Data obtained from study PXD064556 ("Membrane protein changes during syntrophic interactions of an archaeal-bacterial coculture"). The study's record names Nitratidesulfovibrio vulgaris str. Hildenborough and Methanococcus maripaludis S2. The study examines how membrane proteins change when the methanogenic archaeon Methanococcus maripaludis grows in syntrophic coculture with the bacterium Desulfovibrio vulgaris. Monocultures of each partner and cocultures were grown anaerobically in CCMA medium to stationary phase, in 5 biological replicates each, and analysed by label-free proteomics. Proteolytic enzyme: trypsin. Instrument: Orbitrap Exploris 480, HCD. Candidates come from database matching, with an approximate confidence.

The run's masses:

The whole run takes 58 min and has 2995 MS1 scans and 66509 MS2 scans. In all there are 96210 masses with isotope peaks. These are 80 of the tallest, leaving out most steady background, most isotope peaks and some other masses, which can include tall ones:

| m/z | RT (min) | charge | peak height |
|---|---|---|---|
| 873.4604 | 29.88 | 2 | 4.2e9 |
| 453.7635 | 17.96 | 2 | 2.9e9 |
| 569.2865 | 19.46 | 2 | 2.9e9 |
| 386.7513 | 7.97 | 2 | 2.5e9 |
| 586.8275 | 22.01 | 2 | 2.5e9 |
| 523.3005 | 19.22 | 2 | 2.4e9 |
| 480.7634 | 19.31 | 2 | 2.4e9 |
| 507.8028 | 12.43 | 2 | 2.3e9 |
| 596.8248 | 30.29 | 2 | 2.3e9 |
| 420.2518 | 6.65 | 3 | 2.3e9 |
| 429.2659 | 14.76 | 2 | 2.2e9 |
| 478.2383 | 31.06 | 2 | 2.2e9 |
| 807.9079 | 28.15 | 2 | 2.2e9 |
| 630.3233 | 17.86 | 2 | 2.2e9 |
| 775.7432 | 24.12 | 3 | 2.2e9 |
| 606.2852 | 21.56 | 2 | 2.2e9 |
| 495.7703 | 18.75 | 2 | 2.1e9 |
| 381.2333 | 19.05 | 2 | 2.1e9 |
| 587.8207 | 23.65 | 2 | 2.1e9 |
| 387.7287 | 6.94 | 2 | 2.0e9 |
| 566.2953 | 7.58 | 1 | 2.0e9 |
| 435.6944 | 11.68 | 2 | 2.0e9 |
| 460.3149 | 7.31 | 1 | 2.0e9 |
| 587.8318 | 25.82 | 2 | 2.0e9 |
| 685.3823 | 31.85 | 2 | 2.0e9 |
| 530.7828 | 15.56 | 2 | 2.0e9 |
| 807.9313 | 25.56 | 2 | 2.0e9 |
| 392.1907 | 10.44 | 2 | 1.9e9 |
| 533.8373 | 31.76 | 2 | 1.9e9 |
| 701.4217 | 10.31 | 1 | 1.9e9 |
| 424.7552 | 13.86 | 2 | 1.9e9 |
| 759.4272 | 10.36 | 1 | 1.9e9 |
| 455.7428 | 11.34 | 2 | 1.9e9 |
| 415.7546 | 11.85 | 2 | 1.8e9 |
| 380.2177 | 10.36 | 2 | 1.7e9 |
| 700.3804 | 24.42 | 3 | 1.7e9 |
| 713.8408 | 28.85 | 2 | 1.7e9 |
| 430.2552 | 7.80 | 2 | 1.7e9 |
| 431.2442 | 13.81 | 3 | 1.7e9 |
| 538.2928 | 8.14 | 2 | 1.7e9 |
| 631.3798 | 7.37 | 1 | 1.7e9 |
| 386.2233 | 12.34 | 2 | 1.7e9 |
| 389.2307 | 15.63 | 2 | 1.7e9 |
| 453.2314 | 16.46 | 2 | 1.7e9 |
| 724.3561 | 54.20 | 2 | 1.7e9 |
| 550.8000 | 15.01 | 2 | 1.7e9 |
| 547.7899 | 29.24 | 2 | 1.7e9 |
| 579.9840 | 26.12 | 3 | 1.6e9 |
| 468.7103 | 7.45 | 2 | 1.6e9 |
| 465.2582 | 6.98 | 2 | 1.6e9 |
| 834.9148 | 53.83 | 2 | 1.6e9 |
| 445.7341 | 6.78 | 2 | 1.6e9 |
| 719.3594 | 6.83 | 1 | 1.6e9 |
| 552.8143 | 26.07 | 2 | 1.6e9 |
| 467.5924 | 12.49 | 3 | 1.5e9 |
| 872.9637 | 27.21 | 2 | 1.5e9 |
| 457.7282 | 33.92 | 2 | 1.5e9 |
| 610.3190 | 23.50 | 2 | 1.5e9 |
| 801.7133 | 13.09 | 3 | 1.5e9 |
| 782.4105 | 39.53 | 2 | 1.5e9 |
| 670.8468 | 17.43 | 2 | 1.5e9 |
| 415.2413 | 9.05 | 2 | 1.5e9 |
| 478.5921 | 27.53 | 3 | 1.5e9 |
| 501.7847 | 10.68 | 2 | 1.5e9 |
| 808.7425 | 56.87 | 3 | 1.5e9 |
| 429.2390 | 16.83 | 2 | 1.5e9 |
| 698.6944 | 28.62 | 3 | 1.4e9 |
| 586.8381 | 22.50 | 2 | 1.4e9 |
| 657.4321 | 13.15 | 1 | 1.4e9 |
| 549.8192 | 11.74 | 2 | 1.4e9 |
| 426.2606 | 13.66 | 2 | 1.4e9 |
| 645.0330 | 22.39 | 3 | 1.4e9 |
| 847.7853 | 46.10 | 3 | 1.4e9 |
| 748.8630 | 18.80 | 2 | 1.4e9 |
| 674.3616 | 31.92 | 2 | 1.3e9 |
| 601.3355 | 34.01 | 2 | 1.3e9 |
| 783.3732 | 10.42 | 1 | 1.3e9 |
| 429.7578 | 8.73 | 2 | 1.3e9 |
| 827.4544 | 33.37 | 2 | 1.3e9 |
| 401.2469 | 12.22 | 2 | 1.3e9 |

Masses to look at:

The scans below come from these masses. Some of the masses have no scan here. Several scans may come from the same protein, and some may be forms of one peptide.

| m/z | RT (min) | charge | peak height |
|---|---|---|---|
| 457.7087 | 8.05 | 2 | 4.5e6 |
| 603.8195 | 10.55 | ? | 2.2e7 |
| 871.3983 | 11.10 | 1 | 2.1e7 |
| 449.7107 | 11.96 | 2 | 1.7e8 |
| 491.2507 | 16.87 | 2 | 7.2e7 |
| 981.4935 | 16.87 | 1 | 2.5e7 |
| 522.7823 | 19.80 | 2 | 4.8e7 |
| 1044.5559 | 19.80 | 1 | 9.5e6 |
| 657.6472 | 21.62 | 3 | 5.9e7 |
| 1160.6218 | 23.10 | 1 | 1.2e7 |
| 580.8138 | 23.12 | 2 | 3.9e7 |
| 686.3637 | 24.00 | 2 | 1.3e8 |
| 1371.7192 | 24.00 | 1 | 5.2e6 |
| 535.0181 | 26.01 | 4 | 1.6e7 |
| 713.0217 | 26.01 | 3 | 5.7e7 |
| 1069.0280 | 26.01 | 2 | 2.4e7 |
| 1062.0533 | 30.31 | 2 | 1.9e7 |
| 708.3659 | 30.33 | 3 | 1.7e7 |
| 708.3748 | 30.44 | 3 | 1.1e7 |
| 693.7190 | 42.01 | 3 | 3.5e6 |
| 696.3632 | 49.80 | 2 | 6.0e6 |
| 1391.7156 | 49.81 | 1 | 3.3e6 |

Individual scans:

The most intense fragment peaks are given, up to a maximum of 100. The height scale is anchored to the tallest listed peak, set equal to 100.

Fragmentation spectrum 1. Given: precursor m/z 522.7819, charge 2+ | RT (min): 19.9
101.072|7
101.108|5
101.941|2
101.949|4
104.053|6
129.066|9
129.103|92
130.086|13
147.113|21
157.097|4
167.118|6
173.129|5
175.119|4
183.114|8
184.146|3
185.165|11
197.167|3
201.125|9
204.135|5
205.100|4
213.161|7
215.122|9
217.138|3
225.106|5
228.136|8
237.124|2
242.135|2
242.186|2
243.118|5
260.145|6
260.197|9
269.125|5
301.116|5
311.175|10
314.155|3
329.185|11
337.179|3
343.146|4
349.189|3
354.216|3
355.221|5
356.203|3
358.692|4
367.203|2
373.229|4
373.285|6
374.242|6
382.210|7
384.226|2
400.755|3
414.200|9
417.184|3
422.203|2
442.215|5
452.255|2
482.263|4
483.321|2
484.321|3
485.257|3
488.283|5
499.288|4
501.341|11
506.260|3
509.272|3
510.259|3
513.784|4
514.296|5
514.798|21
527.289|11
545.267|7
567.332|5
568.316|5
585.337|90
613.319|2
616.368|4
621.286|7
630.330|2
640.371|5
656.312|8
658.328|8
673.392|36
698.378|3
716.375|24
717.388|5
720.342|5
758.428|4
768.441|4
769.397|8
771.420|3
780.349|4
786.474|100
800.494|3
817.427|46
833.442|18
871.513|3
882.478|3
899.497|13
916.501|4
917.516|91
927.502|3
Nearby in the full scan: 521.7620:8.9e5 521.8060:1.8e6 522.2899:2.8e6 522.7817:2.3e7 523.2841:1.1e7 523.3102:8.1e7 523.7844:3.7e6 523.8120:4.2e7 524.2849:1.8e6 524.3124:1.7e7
Leading candidate: GAVTMPNGLGK - almost certain
Interpreted peaks: 147.113 is y(1), 204.135 is y(2), 374.242 is y(4), 488.283 is y(5), 585.337 is y(6), 716.375 is y(7), 358.692 is y(7) 2+, 817.427 is y(8), 916.501 is y(9), 129.066 is b(2), 228.136 is b(3), 329.185 is b(4), 129.103 is y(1)-H2O, 130.086 is y(1)-NH3, 568.316 is y(6)-NH3, 485.257 is y(10)-H2O 2+, 311.175 is b(4)-H2O, 442.215 is b(5)-H2O, 101.072 is a(2), 269.125 is internal-PNG, 343.146 is internal-MPN, 382.210 is internal-PNGL, 101.108 is immonium K, 104.053 is immonium M
Likely co-fragmented peptide: KMLGDQLLK [z=2] - 260.145 is b(2), 260.197 is y(2), 373.229 is b(3), 373.285 is y(3), 501.341 is y(4), 616.368 is y(5), 673.392 is y(6), 786.474 is y(7), 917.516 is y(8)

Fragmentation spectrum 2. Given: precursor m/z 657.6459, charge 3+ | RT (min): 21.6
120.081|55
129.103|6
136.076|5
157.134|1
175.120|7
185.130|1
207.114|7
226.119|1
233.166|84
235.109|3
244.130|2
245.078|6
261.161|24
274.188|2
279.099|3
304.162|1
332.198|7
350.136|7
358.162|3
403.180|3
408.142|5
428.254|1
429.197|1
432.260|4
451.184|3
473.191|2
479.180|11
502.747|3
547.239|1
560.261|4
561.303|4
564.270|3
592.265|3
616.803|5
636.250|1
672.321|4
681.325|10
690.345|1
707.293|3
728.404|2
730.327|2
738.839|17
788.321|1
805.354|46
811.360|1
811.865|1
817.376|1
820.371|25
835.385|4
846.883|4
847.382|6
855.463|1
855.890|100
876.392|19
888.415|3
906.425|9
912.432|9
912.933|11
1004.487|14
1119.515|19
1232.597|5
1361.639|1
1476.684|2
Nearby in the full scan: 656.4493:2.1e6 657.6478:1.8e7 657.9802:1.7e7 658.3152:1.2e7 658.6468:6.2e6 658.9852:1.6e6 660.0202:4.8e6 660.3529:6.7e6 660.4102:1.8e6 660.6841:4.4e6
Leading candidate: unknown

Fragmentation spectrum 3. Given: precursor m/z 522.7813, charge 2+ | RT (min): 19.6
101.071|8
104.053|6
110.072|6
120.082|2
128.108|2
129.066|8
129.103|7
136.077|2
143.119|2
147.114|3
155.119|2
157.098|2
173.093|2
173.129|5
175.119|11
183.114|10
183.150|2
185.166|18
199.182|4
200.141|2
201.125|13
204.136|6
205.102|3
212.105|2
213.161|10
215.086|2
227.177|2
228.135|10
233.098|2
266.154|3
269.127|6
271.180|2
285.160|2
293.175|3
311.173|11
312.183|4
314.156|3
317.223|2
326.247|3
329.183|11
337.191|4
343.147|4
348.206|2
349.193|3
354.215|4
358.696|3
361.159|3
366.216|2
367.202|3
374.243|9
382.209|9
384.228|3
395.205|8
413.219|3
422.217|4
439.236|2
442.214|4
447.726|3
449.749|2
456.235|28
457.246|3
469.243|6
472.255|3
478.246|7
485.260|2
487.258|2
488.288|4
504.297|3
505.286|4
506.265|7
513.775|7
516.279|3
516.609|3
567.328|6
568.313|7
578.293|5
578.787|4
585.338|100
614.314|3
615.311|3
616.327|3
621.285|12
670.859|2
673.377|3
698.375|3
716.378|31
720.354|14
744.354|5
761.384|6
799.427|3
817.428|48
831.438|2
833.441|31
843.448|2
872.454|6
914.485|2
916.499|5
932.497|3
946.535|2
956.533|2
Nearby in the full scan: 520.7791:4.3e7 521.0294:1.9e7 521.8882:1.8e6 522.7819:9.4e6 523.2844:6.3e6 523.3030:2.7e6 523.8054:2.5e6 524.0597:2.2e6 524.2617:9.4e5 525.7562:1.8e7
Same precursor as scan 1 and at about the same time. Recurring here: that scan's y(2), y(4), y(5), y(6), y(7), y(7) 2+, y(8) and y(9).
Leading candidate: GAVTMPNGLGK - almost certain
Interpreted peaks: 147.114 is y(1), 204.136 is y(2), 317.223 is y(3), 374.243 is y(4), 488.288 is y(5), 585.338 is y(6), 293.175 is y(6) 2+, 716.378 is y(7), 358.696 is y(7) 2+, 817.428 is y(8), 916.499 is y(9), 129.066 is b(2), 228.135 is b(3), 329.183 is b(4), 129.103 is y(1)-H2O, 568.313 is y(6)-NH3, 799.427 is y(8)-H2O, 449.749 is y(9)-H2O 2+, 485.260 is y(10)-H2O 2+, 311.173 is b(4)-H2O, 442.214 is b(5)-H2O, 101.071 is a(2), 200.141 is a(3), 513.775 is precursor-H2O 2+, 173.129 is internal-VT-CO, 183.114 is internal-VT-H2O, 201.125 is internal-VT, 205.102 is internal-TM-CO, 212.105 is internal-PN, 215.086 is internal-TM-H2O, 233.098 is internal-TM, 269.127 is internal-PNG, 285.160 is internal-NGL, 343.147 is internal-MPN, 382.209 is internal-PNGL, 439.236 is internal-PNGLG, 104.053 is immonium M
Likely co-fragmented peptide: VILVDTTER [z=2] - 175.119 is y(1), 213.161 is b(2), 326.247 is b(3), 621.285 is y(5), 720.354 is y(6), 833.441 is y(7)

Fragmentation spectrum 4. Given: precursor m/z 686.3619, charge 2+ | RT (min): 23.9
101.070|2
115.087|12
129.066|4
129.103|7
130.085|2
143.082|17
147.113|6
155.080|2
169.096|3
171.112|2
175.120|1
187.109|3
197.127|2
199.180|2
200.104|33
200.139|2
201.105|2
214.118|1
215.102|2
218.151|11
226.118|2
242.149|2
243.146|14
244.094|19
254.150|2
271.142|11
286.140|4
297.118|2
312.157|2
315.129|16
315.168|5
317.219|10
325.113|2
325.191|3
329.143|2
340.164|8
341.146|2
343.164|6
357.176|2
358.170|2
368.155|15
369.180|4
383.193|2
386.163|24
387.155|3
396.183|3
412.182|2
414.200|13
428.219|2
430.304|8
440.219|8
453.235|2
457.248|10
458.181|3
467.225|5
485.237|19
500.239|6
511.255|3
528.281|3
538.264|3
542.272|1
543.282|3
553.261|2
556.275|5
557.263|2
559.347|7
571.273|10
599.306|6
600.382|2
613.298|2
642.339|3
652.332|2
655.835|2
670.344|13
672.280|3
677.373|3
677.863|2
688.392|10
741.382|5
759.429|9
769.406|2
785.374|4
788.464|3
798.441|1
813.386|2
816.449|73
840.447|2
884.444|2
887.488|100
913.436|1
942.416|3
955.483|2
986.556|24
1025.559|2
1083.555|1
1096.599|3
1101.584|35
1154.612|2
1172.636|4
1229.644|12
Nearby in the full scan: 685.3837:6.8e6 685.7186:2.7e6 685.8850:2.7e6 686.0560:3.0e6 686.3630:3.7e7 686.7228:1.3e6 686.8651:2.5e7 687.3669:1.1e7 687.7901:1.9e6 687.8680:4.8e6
Leading candidate: AAGADVAGAEELVAK - almost certain
Interpreted peaks: 147.113 is y(1), 218.151 is y(2), 317.219 is y(3), 430.304 is y(4), 559.347 is y(5), 688.392 is y(6), 759.429 is y(7), 816.449 is y(8), 887.488 is y(9), 986.556 is y(10), 1101.584 is y(11), 1229.644 is y(13), 143.082 is b(2), 200.104 is b(3), 271.142 is b(4), 485.237 is b(6), 556.275 is b(7), 613.298 is b(8), 942.416 is b(11), 129.103 is y(1)-H2O, 130.085 is y(1)-NH3, 200.139 is y(2)-H2O, 798.441 is y(8)-H2O, 1154.612 is y(12)-H2O, 368.155 is b(5)-H2O, 467.225 is b(6)-H2O, 538.264 is b(7)-H2O, 115.087 is a(2), 243.146 is a(4), 528.281 is a(7), 101.070 is internal-AG-CO, 129.066 is internal-AG, 171.112 is internal-VA, 187.109 is internal-DV-CO, 215.102 is internal-DV, 244.094 is internal-GAD, 286.140 is internal-ADV, 315.129 is internal-AGAD, 343.164 is internal-GADV, 357.176 is internal-ADVA, 387.155 is internal-GAEE, 201.105 is b(3) isotope

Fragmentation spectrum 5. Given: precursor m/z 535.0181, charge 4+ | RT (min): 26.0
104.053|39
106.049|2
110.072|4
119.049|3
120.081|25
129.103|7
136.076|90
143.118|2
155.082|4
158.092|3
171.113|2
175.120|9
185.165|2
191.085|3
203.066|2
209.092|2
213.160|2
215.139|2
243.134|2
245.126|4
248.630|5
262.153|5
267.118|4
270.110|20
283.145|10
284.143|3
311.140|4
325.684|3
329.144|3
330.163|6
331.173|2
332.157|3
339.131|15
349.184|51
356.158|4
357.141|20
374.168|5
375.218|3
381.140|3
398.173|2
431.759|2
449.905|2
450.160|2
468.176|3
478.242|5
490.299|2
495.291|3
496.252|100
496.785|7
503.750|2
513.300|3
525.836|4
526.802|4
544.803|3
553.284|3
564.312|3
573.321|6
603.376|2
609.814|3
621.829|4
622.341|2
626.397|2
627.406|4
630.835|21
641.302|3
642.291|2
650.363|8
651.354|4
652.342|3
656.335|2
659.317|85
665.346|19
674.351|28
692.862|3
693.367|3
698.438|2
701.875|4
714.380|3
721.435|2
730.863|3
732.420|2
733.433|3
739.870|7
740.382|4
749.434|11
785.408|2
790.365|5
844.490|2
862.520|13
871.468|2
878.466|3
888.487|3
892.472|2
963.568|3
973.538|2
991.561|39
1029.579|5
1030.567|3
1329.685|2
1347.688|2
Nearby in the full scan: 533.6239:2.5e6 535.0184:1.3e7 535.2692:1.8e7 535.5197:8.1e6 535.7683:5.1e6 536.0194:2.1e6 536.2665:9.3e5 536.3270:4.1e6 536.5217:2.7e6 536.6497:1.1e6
Leading candidate: LGDKVHVLEPGDSMYFSSR - almost certain
Interpreted peaks: 175.120 is y(1), 262.153 is y(2), 349.184 is y(3), 496.252 is y(4), 248.630 is y(4) 2+, 659.317 is y(5), 330.163 is y(5) 2+, 790.365 is y(6), 171.113 is b(2), 513.300 is b(5), 650.363 is b(6), 325.684 is b(6) 2+, 749.434 is b(7), 375.218 is b(7) 2+, 862.520 is b(8), 431.759 is b(8) 2+, 991.561 is b(9), 544.803 is b(10) 2+, 573.321 is b(11) 2+, 630.835 is b(12) 2+, 1347.688 is b(13), 674.351 is b(13) 2+, 449.905 is b(13) 3+, 739.870 is b(14) 2+, 158.092 is y(1)-NH3, 245.126 is y(2)-NH3, 331.173 is y(3)-H2O, 332.157 is y(3)-NH3, 478.242 is y(4)-H2O, 641.302 is y(5)-H2O, 642.291 is y(5)-NH3, 495.291 is b(5)-H2O, 973.538 is b(9)-H2O, 564.312 is b(11)-H2O 2+, 621.829 is b(12)-H2O 2+, 1329.685 is b(13)-H2O, 665.346 is b(13)-H2O 2+, 730.863 is b(14)-H2O 2+, 143.118 is a(2), 721.435 is a(7), 963.568 is a(9), 155.082 is internal-PG, 185.165 is internal-VL-CO, 203.066 is internal-DS, 213.160 is internal-VL, 215.139 is internal-LE-CO, 243.134 is internal-LE, 270.110 is internal-PGD, 283.145 is internal-YF-CO, 311.140 is internal-YF, 357.141 is internal-PGDS, 398.173 is internal-YFS, 104.053 is immonium M, 110.072 is immonium H, 120.081 is immonium F, 136.076 is immonium Y

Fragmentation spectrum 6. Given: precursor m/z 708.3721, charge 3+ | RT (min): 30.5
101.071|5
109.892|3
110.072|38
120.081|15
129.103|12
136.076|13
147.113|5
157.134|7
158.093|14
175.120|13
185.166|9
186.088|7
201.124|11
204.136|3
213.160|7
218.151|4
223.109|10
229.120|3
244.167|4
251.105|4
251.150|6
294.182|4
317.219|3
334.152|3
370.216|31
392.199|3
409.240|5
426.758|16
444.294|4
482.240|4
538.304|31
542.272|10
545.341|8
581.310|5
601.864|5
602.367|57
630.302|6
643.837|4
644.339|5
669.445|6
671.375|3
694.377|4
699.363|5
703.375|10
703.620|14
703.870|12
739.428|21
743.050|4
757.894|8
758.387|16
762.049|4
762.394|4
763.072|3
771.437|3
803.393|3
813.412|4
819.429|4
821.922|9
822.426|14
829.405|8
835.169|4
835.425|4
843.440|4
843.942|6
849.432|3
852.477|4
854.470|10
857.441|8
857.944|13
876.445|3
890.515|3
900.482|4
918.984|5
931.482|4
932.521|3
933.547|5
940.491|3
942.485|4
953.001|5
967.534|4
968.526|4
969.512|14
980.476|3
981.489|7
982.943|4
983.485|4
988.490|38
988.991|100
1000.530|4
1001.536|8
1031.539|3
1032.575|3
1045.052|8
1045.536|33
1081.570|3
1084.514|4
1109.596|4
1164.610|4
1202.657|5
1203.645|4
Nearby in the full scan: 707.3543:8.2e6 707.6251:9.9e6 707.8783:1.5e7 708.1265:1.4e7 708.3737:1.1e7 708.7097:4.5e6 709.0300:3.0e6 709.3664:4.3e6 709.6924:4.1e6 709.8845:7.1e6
Leading candidate: NATEGLDLTVKYSVEDAVAK - highly likely
Interpreted peaks: 147.113 is y(1), 218.151 is y(2), 317.219 is y(3), 981.489 is y(9), 1109.596 is y(10), 854.470 is y(16) 2+, 918.984 is y(17) 2+, 969.512 is y(18) 2+, 186.088 is b(2), 988.991 is b(19) 2+, 129.103 is y(1)-H2O, 201.124 is y(2)-NH3, 482.240 is y(9)-H2O 2+, 703.375 is y(13)-NH3 2+, 644.339 is b(12)-H2O 2+, 980.476 is b(19)-NH3 2+, 158.093 is a(2), 136.076 is immonium Y, 703.870 is y(13)-NH3 2+ isotope

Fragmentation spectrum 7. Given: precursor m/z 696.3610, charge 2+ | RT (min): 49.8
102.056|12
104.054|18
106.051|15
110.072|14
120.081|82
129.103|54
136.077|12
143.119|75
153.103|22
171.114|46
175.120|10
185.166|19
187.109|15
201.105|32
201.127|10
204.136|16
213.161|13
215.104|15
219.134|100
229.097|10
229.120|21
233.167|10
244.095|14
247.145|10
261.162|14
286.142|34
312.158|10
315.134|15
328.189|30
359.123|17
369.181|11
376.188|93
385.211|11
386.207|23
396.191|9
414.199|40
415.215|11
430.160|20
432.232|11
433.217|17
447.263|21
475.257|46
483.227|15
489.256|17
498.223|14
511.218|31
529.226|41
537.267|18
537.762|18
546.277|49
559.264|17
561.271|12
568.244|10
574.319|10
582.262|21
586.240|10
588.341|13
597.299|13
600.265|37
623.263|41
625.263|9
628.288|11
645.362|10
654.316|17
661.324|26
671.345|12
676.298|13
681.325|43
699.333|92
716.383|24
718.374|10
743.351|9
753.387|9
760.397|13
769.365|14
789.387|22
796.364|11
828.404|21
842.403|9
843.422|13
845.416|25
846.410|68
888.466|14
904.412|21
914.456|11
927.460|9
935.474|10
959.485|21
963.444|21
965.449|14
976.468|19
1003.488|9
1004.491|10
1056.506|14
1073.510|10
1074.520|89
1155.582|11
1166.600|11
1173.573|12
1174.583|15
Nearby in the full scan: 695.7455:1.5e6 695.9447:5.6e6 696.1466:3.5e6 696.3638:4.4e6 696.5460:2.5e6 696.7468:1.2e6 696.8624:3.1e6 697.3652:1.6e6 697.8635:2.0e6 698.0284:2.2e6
Leading candidate: GLDGADAVFLDVIS - almost certain
Interpreted peaks: 106.051 is y(1), 219.134 is y(2), 171.114 is b(2), 286.142 is b(3), 414.199 is b(5), 529.226 is b(6), 600.265 is b(7), 699.333 is b(8), 846.410 is b(9), 959.485 is b(10), 1074.520 is b(11), 1173.573 is b(12), 201.127 is y(2)-H2O, 415.215 is y(4)-H2O, 153.103 is b(2)-H2O, 396.191 is b(5)-H2O, 511.218 is b(6)-H2O, 582.262 is b(7)-H2O, 681.325 is b(8)-H2O, 828.404 is b(9)-H2O, 1056.506 is b(11)-H2O, 1155.582 is b(12)-H2O, 143.119 is a(2), 386.207 is a(5), 185.166 is internal-VI-CO, 187.109 is internal-DV-CO, 213.161 is internal-VI, 215.104 is internal-DV, 229.120 is internal-LD, 233.167 is internal-FL-CO, 244.095 is internal-DGA, 247.145 is internal-VF, 261.162 is internal-FL, 328.189 is internal-LDV, 359.123 is internal-DGAD, 376.188 is internal-FLD, 475.257 is internal-VFLD, 120.081 is immonium F, 1174.583 is b(12) isotope
Likely co-fragmented peptide: M(+15.99)FGRDPKDPFSEIFKVFGMGVPMEGLGGPMGK [z=5] - 204.136 is y(2), 432.232 is y(4), 623.263 is b(5), 716.383 is y(8), 845.416 is y(9), 963.444 is b(8), 976.468 is y(10), 1073.510 is y(11)

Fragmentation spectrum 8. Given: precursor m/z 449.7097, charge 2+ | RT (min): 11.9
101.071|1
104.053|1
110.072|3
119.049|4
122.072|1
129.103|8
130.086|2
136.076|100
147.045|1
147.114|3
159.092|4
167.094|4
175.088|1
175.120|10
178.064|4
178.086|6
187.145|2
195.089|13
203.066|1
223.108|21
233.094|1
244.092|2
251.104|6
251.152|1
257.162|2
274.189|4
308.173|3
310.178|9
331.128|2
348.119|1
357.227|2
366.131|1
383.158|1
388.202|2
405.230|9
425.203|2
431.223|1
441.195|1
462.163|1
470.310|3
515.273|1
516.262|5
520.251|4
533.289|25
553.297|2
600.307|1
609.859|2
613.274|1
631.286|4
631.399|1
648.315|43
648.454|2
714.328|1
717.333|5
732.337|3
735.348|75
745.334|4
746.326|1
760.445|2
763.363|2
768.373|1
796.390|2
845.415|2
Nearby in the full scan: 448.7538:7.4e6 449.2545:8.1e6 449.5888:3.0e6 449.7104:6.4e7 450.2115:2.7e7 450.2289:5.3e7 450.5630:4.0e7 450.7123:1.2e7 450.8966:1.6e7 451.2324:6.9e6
Leading candidate: YSDQMVR - almost certain
Interpreted peaks: 175.120 is y(1), 274.189 is y(2), 405.230 is y(3), 533.289 is y(4), 648.315 is y(5), 735.348 is y(6), 251.104 is b(2), 366.131 is b(3), 257.162 is y(2)-NH3, 388.202 is y(3)-NH3, 516.262 is y(4)-NH3, 631.286 is y(5)-NH3, 717.333 is y(6)-H2O, 233.094 is b(2)-H2O, 348.119 is b(3)-H2O, 223.108 is a(2), 441.195 is precursor-NH3 2+, 203.066 is internal-SD, 244.092 is internal-DQ, 331.128 is internal-SDQ, 101.071 is immonium Q, 104.053 is immonium M, 136.076 is immonium Y

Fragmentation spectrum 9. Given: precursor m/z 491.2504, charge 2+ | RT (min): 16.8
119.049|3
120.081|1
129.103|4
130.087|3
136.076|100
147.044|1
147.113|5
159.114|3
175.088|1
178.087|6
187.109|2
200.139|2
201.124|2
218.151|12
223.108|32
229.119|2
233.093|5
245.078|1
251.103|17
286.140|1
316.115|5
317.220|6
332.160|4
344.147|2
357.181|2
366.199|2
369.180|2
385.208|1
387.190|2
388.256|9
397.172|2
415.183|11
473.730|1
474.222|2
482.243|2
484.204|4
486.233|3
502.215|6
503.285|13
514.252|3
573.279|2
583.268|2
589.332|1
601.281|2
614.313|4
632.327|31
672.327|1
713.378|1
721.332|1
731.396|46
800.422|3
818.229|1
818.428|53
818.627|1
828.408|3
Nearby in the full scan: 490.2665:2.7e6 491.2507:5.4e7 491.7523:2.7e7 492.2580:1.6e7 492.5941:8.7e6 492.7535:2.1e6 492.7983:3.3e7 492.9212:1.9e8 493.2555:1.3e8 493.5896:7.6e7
Relative to scan 6, this peptide measures about 1141.61 Da lighter. The peaks in common include scan 6's y(1), y(2) and y(3).
Leading candidate: YSVEDAVAK - almost certain
Interpreted peaks: 147.113 is y(1), 218.151 is y(2), 317.220 is y(3), 388.256 is y(4), 503.285 is y(5), 632.327 is y(6), 731.396 is y(7), 366.199 is y(7) 2+, 818.428 is y(8), 251.103 is b(2), 129.103 is y(1)-H2O, 130.087 is y(1)-NH3, 200.139 is y(2)-H2O, 201.124 is y(2)-NH3, 614.313 is y(6)-H2O, 800.422 is y(8)-H2O, 233.093 is b(2)-H2O, 332.160 is b(3)-H2O, 223.108 is a(2), 482.243 is precursor-H2O 2+, 159.114 is internal-SV-CO, 187.109 is internal-SV, 229.119 is internal-VE, 245.078 is internal-ED, 286.140 is internal-DAV, 316.115 is internal-EDA, 344.147 is internal-VED, 357.181 is internal-DAVA, 415.183 is internal-VEDA, 136.076 is immonium Y

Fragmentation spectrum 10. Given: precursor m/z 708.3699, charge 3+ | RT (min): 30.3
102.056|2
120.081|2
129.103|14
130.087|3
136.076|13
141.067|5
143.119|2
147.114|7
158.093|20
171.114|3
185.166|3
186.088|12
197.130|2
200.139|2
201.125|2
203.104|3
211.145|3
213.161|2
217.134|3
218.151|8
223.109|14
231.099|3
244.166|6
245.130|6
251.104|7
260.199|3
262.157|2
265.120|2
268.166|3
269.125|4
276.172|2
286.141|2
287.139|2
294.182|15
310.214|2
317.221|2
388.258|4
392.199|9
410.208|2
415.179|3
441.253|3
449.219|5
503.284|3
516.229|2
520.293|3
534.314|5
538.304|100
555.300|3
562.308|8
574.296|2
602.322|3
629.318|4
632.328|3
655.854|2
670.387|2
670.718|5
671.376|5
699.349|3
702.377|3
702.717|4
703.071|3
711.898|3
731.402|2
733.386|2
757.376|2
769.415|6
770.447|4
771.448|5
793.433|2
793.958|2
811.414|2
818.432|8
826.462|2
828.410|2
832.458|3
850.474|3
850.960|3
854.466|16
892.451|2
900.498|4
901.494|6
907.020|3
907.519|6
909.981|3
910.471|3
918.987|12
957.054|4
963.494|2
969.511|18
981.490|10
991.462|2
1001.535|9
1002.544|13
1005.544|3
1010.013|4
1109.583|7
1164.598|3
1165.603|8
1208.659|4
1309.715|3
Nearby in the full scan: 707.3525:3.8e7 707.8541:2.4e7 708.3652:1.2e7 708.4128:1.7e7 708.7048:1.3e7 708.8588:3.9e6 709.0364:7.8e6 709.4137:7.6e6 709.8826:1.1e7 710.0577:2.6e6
The same precursor as scan 6 and at about the same time. The peaks in common include that scan's y(1), y(2), y(3), y(9), y(10), y(16) 2+, y(17) 2+ and y(18) 2+.
Leading candidate: NATEGLDLTVKYSVEDAVAK - almost certain
Interpreted peaks: 147.114 is y(1), 218.151 is y(2), 317.221 is y(3), 388.258 is y(4), 503.284 is y(5), 632.328 is y(6), 731.402 is y(7), 818.432 is y(8), 981.490 is y(9), 1109.583 is y(10), 555.300 is y(10) 2+, 1208.659 is y(11), 1309.715 is y(12), 711.898 is y(13) 2+, 769.415 is y(14) 2+, 854.466 is y(16) 2+, 918.987 is y(17) 2+, 969.511 is y(18) 2+, 186.088 is b(2), 287.139 is b(3), 129.103 is y(1)-H2O, 130.087 is y(1)-NH3, 200.139 is y(2)-H2O, 201.125 is y(2)-NH3, 963.494 is y(9)-H2O, 909.981 is y(17)-H2O 2+, 910.471 is y(17)-NH3 2+, 269.125 is b(3)-H2O, 158.093 is a(2), 702.377 is precursor-H2O 3+, 286.141 is internal-GLD, 102.056 is immonium E, 136.076 is immonium Y, 702.717 is precursor-H2O 3+ isotope

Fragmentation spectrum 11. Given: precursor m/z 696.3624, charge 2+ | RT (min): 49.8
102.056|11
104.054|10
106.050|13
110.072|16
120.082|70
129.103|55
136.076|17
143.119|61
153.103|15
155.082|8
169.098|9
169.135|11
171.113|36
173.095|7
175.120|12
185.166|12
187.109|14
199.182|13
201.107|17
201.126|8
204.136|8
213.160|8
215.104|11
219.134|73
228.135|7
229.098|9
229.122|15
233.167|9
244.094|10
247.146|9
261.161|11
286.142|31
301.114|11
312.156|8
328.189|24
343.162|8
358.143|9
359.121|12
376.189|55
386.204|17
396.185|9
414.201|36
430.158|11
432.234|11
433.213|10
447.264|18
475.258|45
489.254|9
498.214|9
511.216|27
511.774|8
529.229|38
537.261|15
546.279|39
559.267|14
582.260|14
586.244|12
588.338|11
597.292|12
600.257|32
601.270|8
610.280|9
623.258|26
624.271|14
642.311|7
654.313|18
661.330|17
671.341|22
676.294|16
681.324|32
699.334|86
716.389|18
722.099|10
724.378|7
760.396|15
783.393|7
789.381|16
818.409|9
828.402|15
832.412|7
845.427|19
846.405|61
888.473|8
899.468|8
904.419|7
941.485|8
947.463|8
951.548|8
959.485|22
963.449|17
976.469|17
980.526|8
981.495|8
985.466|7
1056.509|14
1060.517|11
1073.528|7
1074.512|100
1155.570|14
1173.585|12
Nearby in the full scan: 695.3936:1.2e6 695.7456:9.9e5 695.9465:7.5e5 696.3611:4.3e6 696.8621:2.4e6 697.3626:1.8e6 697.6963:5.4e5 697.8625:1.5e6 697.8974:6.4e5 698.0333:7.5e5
Same precursor as scan 7 and at about the same time. Shared peaks include that scan's b(7), b(8), b(9), b(10), b(11), b(12), y(1) and y(2).
Leading candidate: GLDGADAVFLDVIS - almost certain
Interpreted peaks: 106.050 is y(1), 219.134 is y(2), 171.113 is b(2), 286.142 is b(3), 343.162 is b(4), 414.201 is b(5), 529.229 is b(6), 600.257 is b(7), 699.334 is b(8), 846.405 is b(9), 959.485 is b(10), 1074.512 is b(11), 1173.585 is b(12), 201.126 is y(2)-H2O, 153.103 is b(2)-H2O, 396.185 is b(5)-H2O, 511.216 is b(6)-H2O, 582.260 is b(7)-H2O, 681.324 is b(8)-H2O, 828.402 is b(9)-H2O, 941.485 is b(10)-H2O, 1056.509 is b(11)-H2O, 1155.570 is b(12)-H2O, 143.119 is a(2), 386.204 is a(5), 671.341 is a(8), 818.409 is a(9), 185.166 is internal-VI-CO, 187.109 is internal-DV-CO, 213.160 is internal-VI, 215.104 is internal-DV, 233.167 is internal-FL-CO, 244.094 is internal-DGA, 247.146 is internal-VF, 261.161 is internal-FL, 328.189 is internal-LDV, 359.121 is internal-DGAD, 376.189 is internal-FLD, 433.213 is internal-DAVF, 475.258 is internal-VFLD, 120.082 is immonium F

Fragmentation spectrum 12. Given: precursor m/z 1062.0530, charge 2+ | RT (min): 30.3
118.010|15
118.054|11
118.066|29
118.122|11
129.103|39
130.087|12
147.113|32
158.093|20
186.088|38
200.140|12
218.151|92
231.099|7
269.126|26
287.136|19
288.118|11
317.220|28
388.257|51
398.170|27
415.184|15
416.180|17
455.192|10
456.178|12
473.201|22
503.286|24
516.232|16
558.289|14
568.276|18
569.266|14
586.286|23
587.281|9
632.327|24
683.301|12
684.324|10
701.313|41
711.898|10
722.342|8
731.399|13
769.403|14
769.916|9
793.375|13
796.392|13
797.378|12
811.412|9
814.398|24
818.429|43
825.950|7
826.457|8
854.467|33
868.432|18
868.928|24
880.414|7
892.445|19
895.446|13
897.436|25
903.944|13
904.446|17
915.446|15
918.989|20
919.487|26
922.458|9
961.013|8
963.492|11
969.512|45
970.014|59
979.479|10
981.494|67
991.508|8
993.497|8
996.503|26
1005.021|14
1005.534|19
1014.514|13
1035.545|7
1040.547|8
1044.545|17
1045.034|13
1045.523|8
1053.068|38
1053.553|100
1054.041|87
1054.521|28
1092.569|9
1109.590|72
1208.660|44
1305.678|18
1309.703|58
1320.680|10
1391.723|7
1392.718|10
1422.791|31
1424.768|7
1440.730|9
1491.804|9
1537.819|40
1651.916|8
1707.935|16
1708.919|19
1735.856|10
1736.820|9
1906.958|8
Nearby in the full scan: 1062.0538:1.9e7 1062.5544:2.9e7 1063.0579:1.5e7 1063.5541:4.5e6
Same neutral mass as scan 6, at another charge and at about the same time. The peaks in common include that scan's y(1), y(2), y(3), y(9), y(10), y(16) 2+, y(17) 2+ and y(18) 2+.
Leading candidate: NATEGLDLTVKYSVEDAVAK - almost certain
Interpreted peaks: 147.113 is y(1), 218.151 is y(2), 317.220 is y(3), 388.257 is y(4), 503.286 is y(5), 632.327 is y(6), 731.399 is y(7), 818.429 is y(8), 981.494 is y(9), 1109.590 is y(10), 1208.660 is y(11), 1309.703 is y(12), 1422.791 is y(13), 711.898 is y(13) 2+, 1537.819 is y(14), 825.950 is y(15) 2+, 1707.935 is y(16), 854.467 is y(16) 2+, 918.989 is y(17) 2+, 969.512 is y(18) 2+, 1005.021 is y(19) 2+, 186.088 is b(2), 287.136 is b(3), 416.180 is b(4), 473.201 is b(5), 586.286 is b(6), 701.313 is b(7), 814.398 is b(8), 915.446 is b(9), 1014.514 is b(10), 1305.678 is b(12), 1392.718 is b(13), 1735.856 is b(16), 868.432 is b(16) 2+, 903.944 is b(17) 2+, 129.103 is y(1)-H2O, 130.087 is y(1)-NH3, 200.140 is y(2)-H2O, 963.492 is y(9)-H2O, 1092.569 is y(10)-NH3, 269.126 is b(3)-H2O, 398.170 is b(4)-H2O, 455.192 is b(5)-H2O, 456.178 is b(5)-NH3, 568.276 is b(6)-H2O, 683.301 is b(7)-H2O, 796.392 is b(8)-H2O, 797.378 is b(8)-NH3, 897.436 is b(9)-H2O, 996.503 is b(10)-H2O, 158.093 is a(2), 558.289 is a(6), 231.099 is internal-TE, 288.118 is internal-TEG, 415.184 is internal-EGLD, 826.457 is y(15) 2+ isotope, 868.928 is b(16) 2+ isotope, 904.446 is b(17) 2+ isotope, 919.487 is y(17) 2+ isotope, 970.014 is y(18) 2+ isotope

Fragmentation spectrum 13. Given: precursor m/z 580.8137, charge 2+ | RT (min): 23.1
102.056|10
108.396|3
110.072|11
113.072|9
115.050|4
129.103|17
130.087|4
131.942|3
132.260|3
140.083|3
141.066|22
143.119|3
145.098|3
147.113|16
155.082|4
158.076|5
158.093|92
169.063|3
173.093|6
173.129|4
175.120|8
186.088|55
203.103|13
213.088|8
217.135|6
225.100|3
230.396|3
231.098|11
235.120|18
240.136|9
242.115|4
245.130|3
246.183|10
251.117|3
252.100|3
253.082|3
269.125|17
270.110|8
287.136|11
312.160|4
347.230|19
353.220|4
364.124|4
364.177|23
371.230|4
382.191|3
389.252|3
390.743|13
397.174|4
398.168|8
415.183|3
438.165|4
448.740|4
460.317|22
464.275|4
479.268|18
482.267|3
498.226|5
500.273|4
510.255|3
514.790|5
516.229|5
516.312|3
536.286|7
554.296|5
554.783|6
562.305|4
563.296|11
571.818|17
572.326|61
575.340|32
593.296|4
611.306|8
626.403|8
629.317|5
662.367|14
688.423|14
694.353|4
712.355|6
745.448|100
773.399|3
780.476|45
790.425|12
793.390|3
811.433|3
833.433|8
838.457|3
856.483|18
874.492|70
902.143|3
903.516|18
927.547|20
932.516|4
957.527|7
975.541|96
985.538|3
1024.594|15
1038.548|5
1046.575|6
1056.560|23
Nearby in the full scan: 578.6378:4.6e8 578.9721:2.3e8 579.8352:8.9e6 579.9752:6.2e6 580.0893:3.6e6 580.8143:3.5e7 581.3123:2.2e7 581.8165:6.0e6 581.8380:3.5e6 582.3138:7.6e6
Compared with scan 10, the neutral mass is about 962.48 Da lighter. Shared peaks include that scan's b(2), b(3) and y(1). Moved by the same mass: scan 10's y(11) to 246.183 (y(2) here), y(12) to 347.230 (y(3) here).
Leading candidate: NATEGLDLTVK - almost certain
Interpreted peaks: 147.113 is y(1), 246.183 is y(2), 347.230 is y(3), 460.317 is y(4), 575.340 is y(5), 688.423 is y(6), 745.448 is y(7), 874.492 is y(8), 975.541 is y(9), 1046.575 is y(10), 186.088 is b(2), 287.136 is b(3), 129.103 is y(1)-H2O, 130.087 is y(1)-NH3, 856.483 is y(8)-H2O, 957.527 is y(9)-H2O, 479.268 is y(9)-H2O 2+, 514.790 is y(10)-H2O 2+, 169.063 is b(2)-NH3, 269.125 is b(3)-H2O, 270.110 is b(3)-NH3, 398.168 is b(4)-H2O, 158.093 is a(2), 145.098 is internal-AT-CO, 155.082 is internal-AT-H2O, 173.093 is internal-AT, 203.103 is internal-TE-CO, 213.088 is internal-TE-H2O, 231.098 is internal-TE, 415.183 is internal-EGLD, 102.056 is immonium E

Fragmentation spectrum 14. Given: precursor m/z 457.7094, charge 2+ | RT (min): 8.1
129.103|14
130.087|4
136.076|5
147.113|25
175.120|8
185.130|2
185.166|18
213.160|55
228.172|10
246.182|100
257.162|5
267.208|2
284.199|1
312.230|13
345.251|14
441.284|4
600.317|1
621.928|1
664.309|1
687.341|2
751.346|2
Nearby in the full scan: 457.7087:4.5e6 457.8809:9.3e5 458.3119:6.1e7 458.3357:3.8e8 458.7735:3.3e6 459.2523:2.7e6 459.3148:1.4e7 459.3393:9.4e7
Compared with scan 8, this peptide measures about 16.00 Da heavier. Shared peaks include scan 8's y(1). Shifted by that mass: that scan's y(5) to 664.309, y(6) to 751.346.
Leading candidate: YSDQM(+15.99)VR - highly likely
Interpreted peaks: 175.120 is y(1), 664.309 is y(5), 751.346 is y(6), 257.162 is y(2)-NH3, 687.341 is y(6)-CH4SO, 136.076 is immonium Y

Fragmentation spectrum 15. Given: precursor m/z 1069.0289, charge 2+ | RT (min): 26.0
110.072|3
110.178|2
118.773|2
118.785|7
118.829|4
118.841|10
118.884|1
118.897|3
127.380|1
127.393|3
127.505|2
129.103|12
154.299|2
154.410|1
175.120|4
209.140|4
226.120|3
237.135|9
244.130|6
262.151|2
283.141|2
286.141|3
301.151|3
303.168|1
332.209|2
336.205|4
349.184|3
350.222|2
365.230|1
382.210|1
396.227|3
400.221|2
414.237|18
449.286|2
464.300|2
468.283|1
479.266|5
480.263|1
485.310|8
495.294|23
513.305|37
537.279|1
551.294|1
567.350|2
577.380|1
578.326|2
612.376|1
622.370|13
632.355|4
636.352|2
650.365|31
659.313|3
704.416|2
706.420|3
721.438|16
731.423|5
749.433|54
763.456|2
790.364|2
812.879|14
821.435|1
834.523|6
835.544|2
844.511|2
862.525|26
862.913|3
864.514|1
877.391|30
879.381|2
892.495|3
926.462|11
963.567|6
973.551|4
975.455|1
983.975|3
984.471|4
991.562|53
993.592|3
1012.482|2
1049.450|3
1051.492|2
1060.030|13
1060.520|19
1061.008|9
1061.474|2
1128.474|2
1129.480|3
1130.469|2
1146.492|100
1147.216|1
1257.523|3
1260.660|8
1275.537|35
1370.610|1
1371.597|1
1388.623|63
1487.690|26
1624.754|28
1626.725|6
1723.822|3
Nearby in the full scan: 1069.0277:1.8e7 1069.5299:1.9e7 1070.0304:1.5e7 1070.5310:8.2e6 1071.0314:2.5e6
The same neutral mass as scan 5, at another charge and at about the same time. Recurring here: scan 5's b(7), b(8), b(9), y(1), y(2), y(3), y(5) and y(6).
Leading candidate: LGDKVHVLEPGDSMYFSSR - almost certain
Interpreted peaks: 175.120 is y(1), 262.151 is y(2), 349.184 is y(3), 659.313 is y(5), 790.364 is y(6), 877.391 is y(7), 1049.450 is y(9), 1146.492 is y(10), 1275.537 is y(11), 1388.623 is y(12), 1487.690 is y(13), 1624.754 is y(14), 812.879 is y(14) 2+, 1723.822 is y(15), 926.462 is y(16) 2+, 983.975 is y(17) 2+, 1012.482 is y(18) 2+, 286.141 is b(3), 414.237 is b(4), 513.305 is b(5), 650.365 is b(6), 749.433 is b(7), 862.525 is b(8), 991.562 is b(9), 1260.660 is b(12), 1128.474 is y(10)-H2O, 1257.523 is y(11)-H2O, 1370.610 is y(12)-H2O, 1371.597 is y(12)-NH3, 975.455 is y(17)-NH3 2+, 396.227 is b(4)-H2O, 495.294 is b(5)-H2O, 632.355 is b(6)-H2O, 731.423 is b(7)-H2O, 844.511 is b(8)-H2O, 973.551 is b(9)-H2O, 485.310 is a(5), 622.370 is a(6), 721.438 is a(7), 834.523 is a(8), 963.567 is a(9), 1060.030 is precursor-H2O 2+, 1060.520 is precursor-NH3 2+, 209.140 is internal-VH-CO, 237.135 is internal-VH, 244.130 is internal-DK, 301.151 is internal-GDK, 336.205 is internal-VHV, 350.222 is internal-HVL, 365.230 is internal-KVH, 400.221 is internal-GDKV, 449.286 is internal-VHVL, 464.300 is internal-KVHV, 479.266 is internal-HVLE, 110.072 is immonium H, 984.471 is y(17) 2+ isotope

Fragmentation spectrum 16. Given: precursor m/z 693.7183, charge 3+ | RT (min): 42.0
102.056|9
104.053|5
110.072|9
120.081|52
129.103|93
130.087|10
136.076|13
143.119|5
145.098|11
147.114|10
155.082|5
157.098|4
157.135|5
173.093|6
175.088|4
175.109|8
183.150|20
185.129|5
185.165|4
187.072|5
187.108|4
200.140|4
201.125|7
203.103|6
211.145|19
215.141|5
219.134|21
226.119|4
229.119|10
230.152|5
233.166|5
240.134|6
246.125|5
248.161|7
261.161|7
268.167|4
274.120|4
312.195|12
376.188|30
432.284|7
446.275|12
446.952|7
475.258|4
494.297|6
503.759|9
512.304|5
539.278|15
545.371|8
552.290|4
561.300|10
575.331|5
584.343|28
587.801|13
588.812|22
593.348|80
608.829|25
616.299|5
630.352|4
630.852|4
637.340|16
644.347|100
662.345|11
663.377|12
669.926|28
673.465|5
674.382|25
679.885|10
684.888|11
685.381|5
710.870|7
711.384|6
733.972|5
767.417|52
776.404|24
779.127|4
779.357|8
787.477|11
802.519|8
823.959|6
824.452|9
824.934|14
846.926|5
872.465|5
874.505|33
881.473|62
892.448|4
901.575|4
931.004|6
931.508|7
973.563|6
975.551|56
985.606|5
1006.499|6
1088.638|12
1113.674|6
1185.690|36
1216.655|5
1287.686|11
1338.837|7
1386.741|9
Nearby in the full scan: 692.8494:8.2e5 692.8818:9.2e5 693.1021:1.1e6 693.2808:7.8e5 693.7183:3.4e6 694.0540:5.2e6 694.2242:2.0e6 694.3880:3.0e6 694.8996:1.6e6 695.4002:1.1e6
Compared with scan 11, the neutral mass is about 687.42 Da heavier. Recurring here: scan 11's y(2). Shifted by that mass: that scan's b(3) to 973.563 (b(9) here), b(6) to 1216.655 (b(12) here), b(7) to 1287.686 (b(13) here).
Leading candidate: IPHALRGLDGADAVFLDVIS - highly likely
Interpreted peaks: 219.134 is y(2), 211.145 is b(2), 973.563 is b(9), 1216.655 is b(12), 608.829 is b(12) 2+, 1287.686 is b(13), 644.347 is b(13) 2+, 767.417 is b(15) 2+, 823.959 is b(16) 2+, 881.473 is b(17) 2+, 931.004 is b(18) 2+, 201.125 is y(2)-H2O, 872.465 is b(17)-H2O 2+, 183.150 is a(2), 376.188 is internal-FLD, 475.258 is internal-VFLD, 110.072 is immonium H, 120.081 is immonium F, 931.508 is b(18) 2+ isotope
Likely co-fragmented peptide: TTPLTSILDGITR [z=2] - 203.103 is b(2), 446.275 is y(4), 561.300 is y(5), 674.382 is y(6), 787.477 is y(7), 874.505 is y(8), 975.551 is y(9), 1088.638 is y(10), 1185.690 is y(11)

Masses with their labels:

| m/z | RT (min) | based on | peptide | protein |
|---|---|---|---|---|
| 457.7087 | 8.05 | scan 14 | YSDQM(+15.99)VR | rplA |
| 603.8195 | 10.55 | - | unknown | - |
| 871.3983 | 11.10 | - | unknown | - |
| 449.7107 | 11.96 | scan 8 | YSDQMVR | rplA |
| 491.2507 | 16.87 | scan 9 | YSVEDAVAK | rplA |
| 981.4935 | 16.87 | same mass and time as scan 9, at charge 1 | YSVEDAVAK | rplA |
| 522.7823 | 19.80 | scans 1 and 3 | GAVTMPNGLGK | rplA |
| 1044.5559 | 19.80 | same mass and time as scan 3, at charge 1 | GAVTMPNGLGK | rplA |
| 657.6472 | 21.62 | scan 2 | unknown | - |
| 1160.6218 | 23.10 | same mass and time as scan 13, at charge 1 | NATEGLDLTVK | rplA |
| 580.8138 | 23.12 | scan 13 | NATEGLDLTVK | rplA |
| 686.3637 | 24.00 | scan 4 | AAGADVAGAEELVAK | rplA |
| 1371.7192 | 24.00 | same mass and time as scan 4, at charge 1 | AAGADVAGAEELVAK | rplA |
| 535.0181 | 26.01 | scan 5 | LGDKVHVLEPGDSMYFSSR | DNA-binding protein (Q729U7) |
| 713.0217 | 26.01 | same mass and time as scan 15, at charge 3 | LGDKVHVLEPGDSMYFSSR | DNA-binding protein (Q729U7) |
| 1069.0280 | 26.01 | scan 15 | LGDKVHVLEPGDSMYFSSR | DNA-binding protein (Q729U7) |
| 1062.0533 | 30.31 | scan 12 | NATEGLDLTVKYSVEDAVAK | rplA |
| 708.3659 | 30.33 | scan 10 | NATEGLDLTVKYSVEDAVAK | rplA |
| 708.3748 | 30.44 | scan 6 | NATEGLDLTVKYSVEDAVAK | rplA |
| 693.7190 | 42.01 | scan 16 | IPHALRGLDGADAVFLDVIS | DNA-binding protein (Q729U7) |
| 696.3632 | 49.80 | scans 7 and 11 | GLDGADAVFLDVIS | DNA-binding protein (Q729U7) |
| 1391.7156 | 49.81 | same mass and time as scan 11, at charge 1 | GLDGADAVFLDVIS | DNA-binding protein (Q729U7) |

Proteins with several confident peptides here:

- Scans 1, 3, 4, 6, 8, 9, 10, 12, 13 and 14: 6 peptides of Large ribosomal subunit protein uL1 (rplA, Q727D0, Nitratidesulfovibrio vulgaris). These scans cover residues 10-29, 54-71 and 89-103 of its 235 residues.
- Scans 5, 7, 11, 15 and 16: 3 peptides of DNA-binding protein (DVU_2251, Q729U7, Nitratidesulfovibrio vulgaris). These scans cover residues 148-186 of its 186 residues.